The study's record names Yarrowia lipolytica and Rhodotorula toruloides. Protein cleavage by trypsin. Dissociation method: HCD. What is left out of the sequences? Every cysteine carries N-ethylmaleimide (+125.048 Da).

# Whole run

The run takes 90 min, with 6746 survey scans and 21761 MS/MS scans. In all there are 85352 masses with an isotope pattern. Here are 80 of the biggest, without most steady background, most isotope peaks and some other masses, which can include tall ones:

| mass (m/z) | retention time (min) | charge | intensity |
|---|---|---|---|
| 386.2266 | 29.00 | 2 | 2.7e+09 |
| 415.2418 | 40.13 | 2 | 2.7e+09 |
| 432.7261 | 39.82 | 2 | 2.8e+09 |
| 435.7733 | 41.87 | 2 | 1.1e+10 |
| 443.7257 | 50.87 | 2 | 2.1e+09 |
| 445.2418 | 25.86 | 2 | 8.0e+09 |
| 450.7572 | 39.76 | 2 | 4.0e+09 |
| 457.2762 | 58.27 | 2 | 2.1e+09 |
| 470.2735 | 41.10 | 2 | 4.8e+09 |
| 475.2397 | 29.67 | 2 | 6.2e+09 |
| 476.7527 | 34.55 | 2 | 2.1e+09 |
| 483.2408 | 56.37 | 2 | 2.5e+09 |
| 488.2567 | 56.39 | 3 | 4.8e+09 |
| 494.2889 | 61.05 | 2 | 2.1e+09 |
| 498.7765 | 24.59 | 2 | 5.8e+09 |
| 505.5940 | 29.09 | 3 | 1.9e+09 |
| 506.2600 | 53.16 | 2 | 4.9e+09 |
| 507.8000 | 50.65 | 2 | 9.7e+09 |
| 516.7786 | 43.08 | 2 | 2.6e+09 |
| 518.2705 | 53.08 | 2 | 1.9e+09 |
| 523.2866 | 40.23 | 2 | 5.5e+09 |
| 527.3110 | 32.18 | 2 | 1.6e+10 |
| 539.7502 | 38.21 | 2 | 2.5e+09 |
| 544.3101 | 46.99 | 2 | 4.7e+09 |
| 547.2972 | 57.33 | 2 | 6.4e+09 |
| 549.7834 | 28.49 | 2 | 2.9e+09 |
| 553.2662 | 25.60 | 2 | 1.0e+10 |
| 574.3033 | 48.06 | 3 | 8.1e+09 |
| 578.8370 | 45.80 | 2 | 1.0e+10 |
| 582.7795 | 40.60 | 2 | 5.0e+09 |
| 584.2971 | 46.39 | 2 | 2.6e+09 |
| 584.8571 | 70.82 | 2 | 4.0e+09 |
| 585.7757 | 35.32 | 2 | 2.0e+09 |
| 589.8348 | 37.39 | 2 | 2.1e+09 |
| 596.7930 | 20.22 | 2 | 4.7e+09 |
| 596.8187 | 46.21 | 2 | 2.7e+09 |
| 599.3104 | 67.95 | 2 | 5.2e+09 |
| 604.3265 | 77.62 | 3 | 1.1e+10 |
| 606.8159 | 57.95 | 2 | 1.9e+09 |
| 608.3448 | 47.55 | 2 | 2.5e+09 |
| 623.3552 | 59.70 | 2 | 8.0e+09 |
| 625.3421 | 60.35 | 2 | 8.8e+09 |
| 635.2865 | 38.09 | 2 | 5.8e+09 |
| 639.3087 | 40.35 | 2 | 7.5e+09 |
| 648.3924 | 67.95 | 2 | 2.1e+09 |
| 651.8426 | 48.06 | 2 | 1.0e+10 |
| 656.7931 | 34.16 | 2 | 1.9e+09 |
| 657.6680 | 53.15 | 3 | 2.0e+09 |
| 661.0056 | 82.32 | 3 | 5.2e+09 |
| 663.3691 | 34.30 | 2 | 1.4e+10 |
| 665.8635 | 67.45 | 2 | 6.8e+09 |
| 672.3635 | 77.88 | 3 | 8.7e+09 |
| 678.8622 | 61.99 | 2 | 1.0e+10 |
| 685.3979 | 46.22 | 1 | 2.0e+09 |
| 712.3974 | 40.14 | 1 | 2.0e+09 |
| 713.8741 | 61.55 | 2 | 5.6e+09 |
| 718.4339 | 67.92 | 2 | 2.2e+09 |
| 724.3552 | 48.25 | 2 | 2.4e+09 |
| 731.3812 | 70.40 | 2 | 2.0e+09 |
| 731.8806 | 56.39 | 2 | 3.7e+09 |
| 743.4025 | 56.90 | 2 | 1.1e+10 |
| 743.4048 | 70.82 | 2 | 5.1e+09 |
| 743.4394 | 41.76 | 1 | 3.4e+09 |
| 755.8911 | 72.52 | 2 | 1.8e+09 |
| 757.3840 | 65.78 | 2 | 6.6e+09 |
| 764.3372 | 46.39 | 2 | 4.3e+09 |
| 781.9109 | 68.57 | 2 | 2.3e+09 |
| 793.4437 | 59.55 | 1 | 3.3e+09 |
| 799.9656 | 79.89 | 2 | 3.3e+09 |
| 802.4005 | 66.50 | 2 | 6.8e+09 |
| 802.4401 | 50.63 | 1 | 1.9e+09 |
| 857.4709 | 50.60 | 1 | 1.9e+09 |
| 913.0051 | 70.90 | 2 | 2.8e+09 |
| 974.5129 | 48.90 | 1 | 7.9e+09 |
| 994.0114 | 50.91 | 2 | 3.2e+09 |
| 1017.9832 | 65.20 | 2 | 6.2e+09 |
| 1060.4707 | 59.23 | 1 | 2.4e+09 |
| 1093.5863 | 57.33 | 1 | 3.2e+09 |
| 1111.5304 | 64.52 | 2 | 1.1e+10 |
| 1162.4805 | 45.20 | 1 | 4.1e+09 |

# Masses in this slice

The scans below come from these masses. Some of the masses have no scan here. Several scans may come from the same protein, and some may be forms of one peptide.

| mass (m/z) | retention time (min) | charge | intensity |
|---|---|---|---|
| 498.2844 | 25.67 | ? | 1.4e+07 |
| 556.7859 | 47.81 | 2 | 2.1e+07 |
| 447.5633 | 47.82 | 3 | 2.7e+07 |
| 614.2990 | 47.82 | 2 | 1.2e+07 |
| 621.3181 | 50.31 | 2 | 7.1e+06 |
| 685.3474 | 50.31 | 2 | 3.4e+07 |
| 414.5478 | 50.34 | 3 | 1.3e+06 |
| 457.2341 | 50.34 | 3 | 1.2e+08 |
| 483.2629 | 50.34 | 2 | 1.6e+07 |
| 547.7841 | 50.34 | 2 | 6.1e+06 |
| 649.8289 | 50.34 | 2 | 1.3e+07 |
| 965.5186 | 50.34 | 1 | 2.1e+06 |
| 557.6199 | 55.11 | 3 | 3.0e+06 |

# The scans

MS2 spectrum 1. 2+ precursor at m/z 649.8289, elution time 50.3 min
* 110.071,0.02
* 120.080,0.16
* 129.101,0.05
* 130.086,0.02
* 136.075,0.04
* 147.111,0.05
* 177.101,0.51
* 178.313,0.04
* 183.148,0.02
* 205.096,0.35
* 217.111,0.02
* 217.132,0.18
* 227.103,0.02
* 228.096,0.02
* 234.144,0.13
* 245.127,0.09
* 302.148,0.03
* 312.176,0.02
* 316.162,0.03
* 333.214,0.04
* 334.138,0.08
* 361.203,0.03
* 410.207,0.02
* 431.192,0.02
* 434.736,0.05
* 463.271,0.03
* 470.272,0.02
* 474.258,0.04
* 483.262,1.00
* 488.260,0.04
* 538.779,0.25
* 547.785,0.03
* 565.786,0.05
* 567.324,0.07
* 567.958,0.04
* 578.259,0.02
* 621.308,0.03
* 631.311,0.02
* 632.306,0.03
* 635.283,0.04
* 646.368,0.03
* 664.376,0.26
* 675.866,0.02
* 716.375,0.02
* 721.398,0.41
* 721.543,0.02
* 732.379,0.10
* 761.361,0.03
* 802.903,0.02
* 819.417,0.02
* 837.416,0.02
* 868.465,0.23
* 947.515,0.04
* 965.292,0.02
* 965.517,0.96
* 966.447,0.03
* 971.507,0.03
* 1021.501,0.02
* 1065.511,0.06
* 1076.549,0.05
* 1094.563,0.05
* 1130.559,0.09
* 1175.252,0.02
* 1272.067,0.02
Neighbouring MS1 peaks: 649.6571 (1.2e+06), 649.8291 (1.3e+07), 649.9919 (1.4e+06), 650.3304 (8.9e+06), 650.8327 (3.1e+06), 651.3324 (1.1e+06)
Peak assignments:
  483.262 y9^2+
  965.517 y9
  177.101 a2
  721.398 y7
  205.096 b2
  664.376 y6
  538.779 y10-18^2+
  868.465 y8
  217.132 PF-28 internal
  120.080 imm F
  234.144 y2
  245.127 PF internal
  334.138 b3
  567.324 y5
  1065.511 b10
  434.736 y8^2+
  147.111 y1
  129.101 y1-18
  1094.563 y10
  1076.549 y10-18
  635.283 b6
  474.258 y9-18^2+
  333.214 y3
  947.515 y9-18
  361.203 y7^2+
  302.148 PFG internal
  547.785 y10^2+
  646.368 y6-18
  966.447 b9
  470.272 y4
  110.071 imm H
  227.103 EP internal
  431.192 b4
  578.259 b5
  130.086 y1-17
Top hit: GFEPFGPPHVSK 99%

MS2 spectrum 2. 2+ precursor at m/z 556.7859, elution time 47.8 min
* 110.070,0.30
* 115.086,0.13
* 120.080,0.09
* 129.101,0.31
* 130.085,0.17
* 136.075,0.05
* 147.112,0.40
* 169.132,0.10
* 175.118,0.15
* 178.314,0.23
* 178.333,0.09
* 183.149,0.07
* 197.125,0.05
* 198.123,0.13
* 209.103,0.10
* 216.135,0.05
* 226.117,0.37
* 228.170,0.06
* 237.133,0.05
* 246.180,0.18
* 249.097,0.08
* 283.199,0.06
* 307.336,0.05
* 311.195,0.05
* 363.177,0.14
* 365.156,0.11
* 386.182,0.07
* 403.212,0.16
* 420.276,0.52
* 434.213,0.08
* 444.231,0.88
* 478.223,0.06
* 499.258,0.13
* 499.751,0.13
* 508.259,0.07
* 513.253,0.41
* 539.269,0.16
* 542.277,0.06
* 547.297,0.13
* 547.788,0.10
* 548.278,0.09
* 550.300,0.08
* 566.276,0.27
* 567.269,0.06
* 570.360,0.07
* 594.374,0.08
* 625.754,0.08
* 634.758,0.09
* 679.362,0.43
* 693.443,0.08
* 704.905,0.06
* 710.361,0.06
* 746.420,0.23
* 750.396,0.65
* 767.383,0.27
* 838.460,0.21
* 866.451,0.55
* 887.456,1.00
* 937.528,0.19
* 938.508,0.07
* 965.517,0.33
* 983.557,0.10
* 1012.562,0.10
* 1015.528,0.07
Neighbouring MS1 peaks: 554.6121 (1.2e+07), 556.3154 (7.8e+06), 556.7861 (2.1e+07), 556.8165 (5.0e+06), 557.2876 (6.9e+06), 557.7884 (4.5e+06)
Peak assignments:
  887.456 y7
  444.231 y7^2+
  750.396 y6
  679.362 y5
  226.117 b2
  110.070 imm H
  566.276 y4
  403.212 y3
  175.118 y1
  363.177 b3
  198.123 a2
  499.751 y8-17^2+
  547.297 b5
  547.788 precursor-18^2+
  209.103 HA internal
  548.278 precursor-17^2+
  434.213 b4
  386.182 y3-17
  508.259 y8^2+
  710.361 b6
  136.075 imm Y
Top hit: PQHALYPMR 99%

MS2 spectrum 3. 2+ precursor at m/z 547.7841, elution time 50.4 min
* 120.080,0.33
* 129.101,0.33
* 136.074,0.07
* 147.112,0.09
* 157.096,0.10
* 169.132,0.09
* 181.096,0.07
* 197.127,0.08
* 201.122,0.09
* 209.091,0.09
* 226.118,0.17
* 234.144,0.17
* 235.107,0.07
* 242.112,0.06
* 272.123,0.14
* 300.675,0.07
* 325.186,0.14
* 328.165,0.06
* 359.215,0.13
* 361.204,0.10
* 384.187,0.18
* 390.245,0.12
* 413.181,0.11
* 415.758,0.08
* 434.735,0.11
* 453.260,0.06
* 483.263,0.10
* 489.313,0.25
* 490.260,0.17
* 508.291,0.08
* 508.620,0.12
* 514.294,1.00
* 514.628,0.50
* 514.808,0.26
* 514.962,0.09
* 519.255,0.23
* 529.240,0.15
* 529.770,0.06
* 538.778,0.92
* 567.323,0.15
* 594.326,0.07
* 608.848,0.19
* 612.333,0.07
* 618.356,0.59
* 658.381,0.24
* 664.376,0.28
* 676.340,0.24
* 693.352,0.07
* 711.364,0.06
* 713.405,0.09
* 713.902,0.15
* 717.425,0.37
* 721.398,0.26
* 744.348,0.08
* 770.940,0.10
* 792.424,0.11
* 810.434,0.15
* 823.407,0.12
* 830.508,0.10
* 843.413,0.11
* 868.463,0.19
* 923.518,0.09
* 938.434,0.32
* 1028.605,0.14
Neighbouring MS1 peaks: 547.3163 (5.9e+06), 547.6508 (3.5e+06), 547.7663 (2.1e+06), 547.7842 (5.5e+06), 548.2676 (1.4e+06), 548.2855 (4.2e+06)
Against scan 1, the neutral mass is about 204.09 Da lighter. The two peak together, so the shorter may have broken off the longer in the ion source. The peaks in common include scan 1's y2, y5, y6, y7, y7^2+, y8, y8^2+ and y9^2+.
Peak assignments:
  538.778 precursor-18^2+
  120.080 imm F
  129.101 y1-18
  664.376 y6
  721.398 y7
  868.463 y8
  234.144 y2
  567.323 y5
  434.735 y8^2+
  843.413 b8-18
  413.181 b4-18
  361.204 y7^2+
  483.263 y9^2+
  209.091 b2-18
  147.112 y1
  744.348 b7-18
Top hit: EPFGPPHVSK 99%

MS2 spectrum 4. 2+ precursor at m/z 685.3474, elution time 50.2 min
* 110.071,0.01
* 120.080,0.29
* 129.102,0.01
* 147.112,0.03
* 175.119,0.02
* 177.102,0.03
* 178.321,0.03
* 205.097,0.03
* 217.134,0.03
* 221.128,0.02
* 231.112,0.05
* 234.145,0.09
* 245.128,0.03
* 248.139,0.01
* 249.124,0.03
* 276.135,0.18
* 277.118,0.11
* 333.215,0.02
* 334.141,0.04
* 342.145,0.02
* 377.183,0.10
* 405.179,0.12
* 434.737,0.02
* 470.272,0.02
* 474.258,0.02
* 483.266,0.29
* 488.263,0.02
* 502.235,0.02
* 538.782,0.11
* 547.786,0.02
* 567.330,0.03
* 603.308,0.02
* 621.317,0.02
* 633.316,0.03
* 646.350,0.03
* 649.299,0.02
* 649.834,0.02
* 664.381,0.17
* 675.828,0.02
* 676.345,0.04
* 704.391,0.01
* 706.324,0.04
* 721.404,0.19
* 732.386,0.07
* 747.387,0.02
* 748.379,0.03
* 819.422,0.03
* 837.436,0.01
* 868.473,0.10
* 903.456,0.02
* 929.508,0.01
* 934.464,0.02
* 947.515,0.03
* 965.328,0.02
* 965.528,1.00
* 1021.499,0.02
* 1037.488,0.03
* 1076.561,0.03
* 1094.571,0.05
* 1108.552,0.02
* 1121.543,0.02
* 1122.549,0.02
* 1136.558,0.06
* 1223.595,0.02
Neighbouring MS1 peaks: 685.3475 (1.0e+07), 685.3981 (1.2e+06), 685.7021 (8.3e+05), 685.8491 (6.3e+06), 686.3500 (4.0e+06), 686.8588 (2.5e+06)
Against scan 1, the neutral mass is about 71.04 Da heavier. The two peak together, so the shorter may have broken off the longer in the ion source. Recurring here: scan 1's y6, y7, y8, y8^2+, y9, y9^2+, y10 and y10^2+. Shifted by that mass: that scan's b2 to 276.135 (b3 here), b3 to 405.179 (b4 here), b4 to 502.235 (b5 here), b5 to 649.299 (b6 here), b6 to 706.324 (b7 here).
Peak assignments:
  965.528 y9
  483.266 y9^2+
  120.080 imm F
  721.404 y7
  276.135 b3
  664.381 y6
  405.179 b4
  277.118 FE internal
  538.782 y10-18^2+
  868.473 y8
  377.183 a4
  234.145 y2
  1136.558 b11
  1094.571 y10
  334.141 GFE internal
  676.345 precursor-18^2+
  706.324 b7
  1076.561 y10-18
  1037.488 b10
  947.515 y9-18
  567.330 y5
  217.134 PF-28 internal
  633.316 PFGPPH internal
  147.112 y1
  177.102 GF-28 internal
  205.097 GF internal
  249.124 FE-28 internal
  245.128 PF internal
  470.272 y4
  333.215 y3
  621.317 y11^2+
  502.235 b5
  434.737 y8^2+
  649.299 b6
  1223.595 b12
  474.258 y9-18^2+
  547.786 y10^2+
  649.834 y12^2+
  110.071 imm H
  129.102 y1-18
  248.139 a3
Top hit: AGFEPFGPPHVSK 99%

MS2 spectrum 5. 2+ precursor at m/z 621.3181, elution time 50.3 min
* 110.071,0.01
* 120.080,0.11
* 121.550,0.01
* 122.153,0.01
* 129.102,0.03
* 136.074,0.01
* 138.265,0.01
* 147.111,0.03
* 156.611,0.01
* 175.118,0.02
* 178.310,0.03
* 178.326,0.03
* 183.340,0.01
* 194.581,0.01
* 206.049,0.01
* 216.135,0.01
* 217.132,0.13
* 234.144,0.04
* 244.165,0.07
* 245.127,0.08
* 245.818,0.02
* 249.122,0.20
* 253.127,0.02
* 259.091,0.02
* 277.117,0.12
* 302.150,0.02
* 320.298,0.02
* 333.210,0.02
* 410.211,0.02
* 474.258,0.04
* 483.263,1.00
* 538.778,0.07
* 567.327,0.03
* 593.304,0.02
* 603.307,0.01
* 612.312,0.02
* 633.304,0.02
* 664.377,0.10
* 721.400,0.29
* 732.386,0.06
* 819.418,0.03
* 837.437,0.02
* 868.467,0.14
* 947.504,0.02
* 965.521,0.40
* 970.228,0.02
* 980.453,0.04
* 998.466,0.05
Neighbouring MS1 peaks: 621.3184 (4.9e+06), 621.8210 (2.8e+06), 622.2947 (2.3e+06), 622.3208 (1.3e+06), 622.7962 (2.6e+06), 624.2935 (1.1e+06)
Compared with scan 1, the neutral mass is about 57.02 Da lighter. The two peak together, so the shorter may have broken off the longer in the ion source. The peaks in common include scan 1's y2, y3, y5, y6, y7, y8, y9 and y9^2+. Shifted by that mass: scan 1's b3 to 277.117 (b2 here).
Peak assignments:
  483.263 y9^2+
  965.521 y9
  721.400 y7
  249.122 a2
  868.467 y8
  217.132 PF-28 internal
  277.117 b2
  120.080 imm F
  664.377 y6
  245.127 PF internal
  538.778 y10-18^2+
  234.144 y2
  474.258 y9-18^2+
  567.327 y5
  147.111 y1
  129.102 y1-18
  302.150 PFG internal
  333.210 y3
  947.504 y9-18
  612.312 precursor-18^2+
  110.071 imm H
  216.135 y2-18
Top hit: FEPFGPPHVSK 99%

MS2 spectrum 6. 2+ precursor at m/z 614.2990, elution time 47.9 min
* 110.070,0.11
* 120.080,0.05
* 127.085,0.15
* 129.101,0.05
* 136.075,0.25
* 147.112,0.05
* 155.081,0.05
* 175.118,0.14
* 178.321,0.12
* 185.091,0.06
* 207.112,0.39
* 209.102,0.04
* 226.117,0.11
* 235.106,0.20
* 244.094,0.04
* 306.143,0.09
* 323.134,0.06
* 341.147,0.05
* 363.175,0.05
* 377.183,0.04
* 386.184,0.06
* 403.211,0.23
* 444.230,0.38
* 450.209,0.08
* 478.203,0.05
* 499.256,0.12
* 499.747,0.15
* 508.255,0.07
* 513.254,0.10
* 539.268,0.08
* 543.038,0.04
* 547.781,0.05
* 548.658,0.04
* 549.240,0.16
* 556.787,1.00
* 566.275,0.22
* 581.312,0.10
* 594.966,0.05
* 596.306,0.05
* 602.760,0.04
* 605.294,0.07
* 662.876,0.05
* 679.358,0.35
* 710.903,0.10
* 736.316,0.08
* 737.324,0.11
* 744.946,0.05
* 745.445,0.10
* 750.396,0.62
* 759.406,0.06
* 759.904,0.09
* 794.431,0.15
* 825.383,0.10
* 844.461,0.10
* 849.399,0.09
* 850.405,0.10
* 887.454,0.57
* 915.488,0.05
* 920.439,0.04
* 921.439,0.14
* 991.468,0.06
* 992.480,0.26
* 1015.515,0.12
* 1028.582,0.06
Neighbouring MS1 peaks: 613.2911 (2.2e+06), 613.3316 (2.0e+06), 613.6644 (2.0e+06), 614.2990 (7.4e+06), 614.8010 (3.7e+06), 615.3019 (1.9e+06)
Compared with scan 2, the neutral mass is about 115.03 Da heavier. The two peak together, so the shorter may have broken off the longer in the ion source. Recurring here: that scan's y1, y3, y4, y5, y6, y7, y7^2+ and y8^2+. Shifted by that mass: that scan's b2 to 341.147 (b3 here), b3 to 478.203 (b4 here), b4 to 549.240 (b5 here), b6 to 825.383 (b7 here).
Peak assignments:
  556.787 y9^2+
  750.396 y6
  887.454 y7
  444.230 y7^2+
  679.358 y5
  136.075 imm Y
  403.211 y3
  566.275 y4
  549.240 b5
  499.747 y8-17^2+
  175.118 y1
  1015.515 y8
  110.070 imm H
  226.117 PQ internal
  825.383 b7
  450.209 a4
  605.294 precursor-18^2+
  508.255 y8^2+
  185.091 a2
  386.184 y3-17
  323.134 b3-18
  341.147 b3
  478.203 b4
  363.175 PQH internal
  209.102 HA internal
Top hit: DPQHALYPMR 99%

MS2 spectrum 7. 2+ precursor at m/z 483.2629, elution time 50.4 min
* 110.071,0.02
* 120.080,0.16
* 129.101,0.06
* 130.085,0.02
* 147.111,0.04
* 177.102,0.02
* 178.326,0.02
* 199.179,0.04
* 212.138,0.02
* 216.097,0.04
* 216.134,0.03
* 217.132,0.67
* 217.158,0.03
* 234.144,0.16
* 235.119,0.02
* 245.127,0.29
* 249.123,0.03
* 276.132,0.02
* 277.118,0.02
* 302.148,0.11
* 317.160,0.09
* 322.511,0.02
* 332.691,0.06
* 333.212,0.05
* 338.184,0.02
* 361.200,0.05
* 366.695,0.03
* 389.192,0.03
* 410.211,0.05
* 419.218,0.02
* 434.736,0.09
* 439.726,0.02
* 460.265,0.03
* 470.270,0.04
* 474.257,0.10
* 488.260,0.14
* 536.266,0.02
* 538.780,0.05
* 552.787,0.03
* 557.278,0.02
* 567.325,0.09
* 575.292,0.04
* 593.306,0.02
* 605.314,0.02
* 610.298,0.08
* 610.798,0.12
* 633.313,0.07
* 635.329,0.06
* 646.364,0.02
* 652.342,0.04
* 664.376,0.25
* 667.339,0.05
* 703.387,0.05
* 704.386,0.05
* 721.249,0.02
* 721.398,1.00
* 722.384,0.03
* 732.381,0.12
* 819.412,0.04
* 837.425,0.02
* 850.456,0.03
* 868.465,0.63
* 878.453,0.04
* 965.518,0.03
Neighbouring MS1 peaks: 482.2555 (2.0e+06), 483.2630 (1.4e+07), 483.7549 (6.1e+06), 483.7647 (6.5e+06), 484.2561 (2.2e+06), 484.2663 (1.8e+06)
Relative to scan 3, this peptide measures about 129.04 Da lighter. The two peak together, so the shorter may have broken off the longer in the ion source. The peaks in common include scan 3's y1, y2, y5, y6, y7, y7^2+, y8 and y8^2+.
Peak assignments:
  721.398 y7
  217.132 a2
  868.465 y8
  245.127 b2
  664.376 y6
  120.080 imm F
  234.144 y2
  732.381 b7
  302.148 b3
  474.257 precursor-18^2+
  567.325 y5
  434.736 y8^2+
  317.160 b6^2+
  633.313 b6
  332.691 y6^2+
  129.101 y1-18
  361.200 y7^2+
  704.386 a7
  410.211 b8^2+
  333.212 y3
  703.387 y7-18
  470.270 y4
  819.412 b8
  147.111 y1
  389.192 GPPH internal
  965.518 precursor
  850.456 y8-18
  216.134 y2-18
  366.695 b7^2+
  110.071 imm H
  235.119 PH internal
  605.314 a6
  646.364 y6-18
  130.085 y1-17
Top hit: PFGPPHVSK 99%

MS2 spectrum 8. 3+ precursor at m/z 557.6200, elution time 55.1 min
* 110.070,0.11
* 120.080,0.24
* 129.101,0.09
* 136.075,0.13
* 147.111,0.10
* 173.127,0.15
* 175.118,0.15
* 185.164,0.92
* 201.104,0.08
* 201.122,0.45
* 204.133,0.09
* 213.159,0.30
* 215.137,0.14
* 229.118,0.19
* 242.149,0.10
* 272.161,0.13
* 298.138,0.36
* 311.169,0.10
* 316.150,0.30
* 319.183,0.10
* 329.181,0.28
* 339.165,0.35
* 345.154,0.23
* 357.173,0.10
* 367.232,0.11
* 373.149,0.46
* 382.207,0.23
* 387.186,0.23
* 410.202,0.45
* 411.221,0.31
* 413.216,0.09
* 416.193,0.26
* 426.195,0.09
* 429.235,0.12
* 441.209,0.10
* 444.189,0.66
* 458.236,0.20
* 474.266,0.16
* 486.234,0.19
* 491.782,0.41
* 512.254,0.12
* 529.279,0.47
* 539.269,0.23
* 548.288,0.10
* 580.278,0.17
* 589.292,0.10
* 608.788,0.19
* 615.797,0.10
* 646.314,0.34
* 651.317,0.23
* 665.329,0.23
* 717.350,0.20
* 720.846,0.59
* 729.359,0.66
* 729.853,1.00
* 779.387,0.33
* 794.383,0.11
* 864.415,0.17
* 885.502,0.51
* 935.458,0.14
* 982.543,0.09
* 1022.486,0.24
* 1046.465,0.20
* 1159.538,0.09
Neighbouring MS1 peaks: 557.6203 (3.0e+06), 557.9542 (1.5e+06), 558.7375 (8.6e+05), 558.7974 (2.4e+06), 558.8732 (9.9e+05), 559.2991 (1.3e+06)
Peak assignments:
  729.853 y14^2+
  185.164 a2
  720.846 y14-18^2+
  646.314 y6
  779.387 y15^2+
  213.159 b2
  120.080 imm F
  1022.486 y10
  665.329 y13^2+
  717.350 y7
  608.788 y12^2+
  580.278 y11^2+
  864.415 y8
  474.266 y4
  175.118 y1
  935.458 y9
  110.070 imm H
  357.173 GN(+0.98)AL internal
  589.292 y5
  1159.538 y11
Top hit: LVEIGHSAFAGN(+0.98)ALDR 99%

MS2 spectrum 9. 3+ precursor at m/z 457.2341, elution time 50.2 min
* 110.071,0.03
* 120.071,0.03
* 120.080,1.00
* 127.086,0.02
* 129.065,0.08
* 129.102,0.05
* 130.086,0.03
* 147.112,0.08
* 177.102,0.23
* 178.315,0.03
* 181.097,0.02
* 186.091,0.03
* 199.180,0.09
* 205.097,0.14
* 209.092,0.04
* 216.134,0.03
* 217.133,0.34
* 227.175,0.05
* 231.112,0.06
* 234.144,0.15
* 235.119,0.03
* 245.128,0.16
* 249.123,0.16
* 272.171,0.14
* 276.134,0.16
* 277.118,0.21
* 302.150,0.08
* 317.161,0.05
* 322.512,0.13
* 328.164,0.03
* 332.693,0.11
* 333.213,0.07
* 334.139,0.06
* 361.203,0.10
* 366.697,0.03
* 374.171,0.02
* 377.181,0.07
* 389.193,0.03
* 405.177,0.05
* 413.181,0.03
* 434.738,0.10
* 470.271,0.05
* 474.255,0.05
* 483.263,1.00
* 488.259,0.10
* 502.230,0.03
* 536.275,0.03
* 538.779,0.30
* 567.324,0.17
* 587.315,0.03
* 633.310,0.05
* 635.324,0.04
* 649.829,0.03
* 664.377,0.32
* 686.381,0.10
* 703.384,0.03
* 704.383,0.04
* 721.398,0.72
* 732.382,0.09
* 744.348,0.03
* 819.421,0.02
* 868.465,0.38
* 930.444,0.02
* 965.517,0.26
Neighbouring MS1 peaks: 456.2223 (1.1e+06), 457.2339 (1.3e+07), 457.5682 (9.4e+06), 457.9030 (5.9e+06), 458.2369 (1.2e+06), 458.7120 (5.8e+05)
Same neutral mass as scan 4, at another charge and at about the same time. Recurring here: scan 4's y5, y6, y7, y8, y8^2+, y9, y9^2+ and y12^2+.
Peak assignments:
  483.263 y9^2+
  120.080 imm F
  721.398 y7
  868.465 y8
  217.133 PF-28 internal
  664.377 y6
  538.779 y10-18^2+
  965.517 y9
  177.102 GF-28 internal
  277.118 FE internal
  567.324 y5
  249.123 FE-28 internal
  276.134 b3
  245.128 PF internal
  234.144 y2
  205.097 GF internal
  332.693 y6^2+
  434.738 y8^2+
  361.203 y7^2+
  129.065 b2
  147.112 y1
  302.150 PFG internal
  333.213 y3
  377.181 a4
  334.139 GFE internal
  633.310 PFGPPH internal
  470.271 y4
  474.255 y9-18^2+
  129.102 y1-18
  405.177 b4
  502.230 b5
  110.071 imm H
  703.384 y7-18
  649.829 y12^2+
  235.119 PH internal
  389.193 GPPH internal
  130.086 y1-17
  216.134 y2-18
  374.171 FEP internal
Top hit: AGFEPFGPPHVSK 99%

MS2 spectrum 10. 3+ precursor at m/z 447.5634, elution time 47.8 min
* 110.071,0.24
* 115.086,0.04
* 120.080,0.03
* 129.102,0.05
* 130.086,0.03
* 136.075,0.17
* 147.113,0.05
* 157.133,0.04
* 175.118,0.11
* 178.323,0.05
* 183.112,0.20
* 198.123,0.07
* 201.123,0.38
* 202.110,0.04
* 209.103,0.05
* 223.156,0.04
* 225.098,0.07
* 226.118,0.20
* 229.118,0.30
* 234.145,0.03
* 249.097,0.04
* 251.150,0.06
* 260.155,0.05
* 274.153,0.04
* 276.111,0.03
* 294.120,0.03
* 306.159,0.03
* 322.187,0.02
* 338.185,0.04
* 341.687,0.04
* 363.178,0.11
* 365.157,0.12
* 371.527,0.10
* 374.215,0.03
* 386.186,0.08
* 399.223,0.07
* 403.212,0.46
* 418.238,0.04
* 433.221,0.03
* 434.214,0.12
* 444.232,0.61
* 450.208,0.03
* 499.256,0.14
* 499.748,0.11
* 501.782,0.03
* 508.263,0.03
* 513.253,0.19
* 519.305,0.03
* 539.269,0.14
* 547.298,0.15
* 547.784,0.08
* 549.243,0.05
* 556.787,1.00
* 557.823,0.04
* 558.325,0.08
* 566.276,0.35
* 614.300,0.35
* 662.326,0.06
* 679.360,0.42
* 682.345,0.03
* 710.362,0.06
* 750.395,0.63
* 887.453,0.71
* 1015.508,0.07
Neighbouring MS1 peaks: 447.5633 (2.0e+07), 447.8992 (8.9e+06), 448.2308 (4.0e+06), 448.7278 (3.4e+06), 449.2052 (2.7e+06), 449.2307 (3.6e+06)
Compared with scan 6, the neutral mass is about 113.08 Da heavier. The two peak together, so the shorter may have broken off the longer in the ion source. Shared peaks include that scan's y4, y5, y6, y7, y7^2+, y8, y8^2+ and y9^2+. Moved by the same mass: scan 6's b5 to 662.326 (b6 here).
Peak assignments:
  556.787 y9^2+
  887.453 y7
  750.395 y6
  444.232 y7^2+
  403.212 y3
  679.360 y5
  201.123 a2
  614.300 y10^2+
  566.276 y4
  229.118 b2
  110.071 imm H
  226.118 PQ internal
  136.075 imm Y
  547.298 PQHAL internal
  434.214 PQHA internal
  175.118 y1
  363.178 PQH internal
  499.748 y8-17^2+
  371.527 y9^3+
  386.186 y3-17
  198.123 PQ-28 internal
  1015.508 y8
  710.362 PQHALY internal
  662.326 b6
  209.103 HA internal
  549.243 y4-17
  202.110 y3^2+
  306.159 y2
  508.263 y8^2+
  322.187 HAL internal
Top hit: IDPQHALYPMR 99%

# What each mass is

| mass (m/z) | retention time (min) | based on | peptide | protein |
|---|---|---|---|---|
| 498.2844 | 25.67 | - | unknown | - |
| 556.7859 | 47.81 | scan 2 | PQHALYPMR | Acyl-CoA N-acyltransferase (A0A0K3CAZ7) |
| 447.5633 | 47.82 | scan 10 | IDPQHALYPMR | Acyl-CoA N-acyltransferase (A0A0K3CAZ7) |
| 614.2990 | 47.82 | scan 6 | DPQHALYPMR | Acyl-CoA N-acyltransferase (A0A0K3CAZ7) |
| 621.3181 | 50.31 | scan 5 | FEPFGPPHVSK | Acyl-CoA N-acyltransferase (A0A0K3CAZ7) |
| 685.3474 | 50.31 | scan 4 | AGFEPFGPPHVSK | Acyl-CoA N-acyltransferase (A0A0K3CAZ7) |
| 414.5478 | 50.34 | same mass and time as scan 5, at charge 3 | FEPFGPPHVSK | Acyl-CoA N-acyltransferase (A0A0K3CAZ7) |
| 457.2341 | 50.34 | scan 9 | AGFEPFGPPHVSK | Acyl-CoA N-acyltransferase (A0A0K3CAZ7) |
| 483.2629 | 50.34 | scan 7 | PFGPPHVSK | Acyl-CoA N-acyltransferase (A0A0K3CAZ7) |
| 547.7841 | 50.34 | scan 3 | EPFGPPHVSK | Acyl-CoA N-acyltransferase (A0A0K3CAZ7) |
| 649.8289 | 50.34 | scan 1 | GFEPFGPPHVSK | Acyl-CoA N-acyltransferase (A0A0K3CAZ7) |
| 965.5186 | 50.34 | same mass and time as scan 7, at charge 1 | PFGPPHVSK | Acyl-CoA N-acyltransferase (A0A0K3CAZ7) |
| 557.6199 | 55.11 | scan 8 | LVEIGHSAFAGN(+0.98)ALDR | Acyl-CoA N-acyltransferase (A0A0K3CAZ7) |

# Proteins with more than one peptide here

- Scans 1, 2, 3, 4, 5, 6, 7, 8, 9 and 10: 9 peptides of Acyl-CoA N-acyltransferase (FGENESH: predicted gene_3.32, A0A0K3CAZ7). These scans cover residues 15-30 and 173-196 of its 402 residues.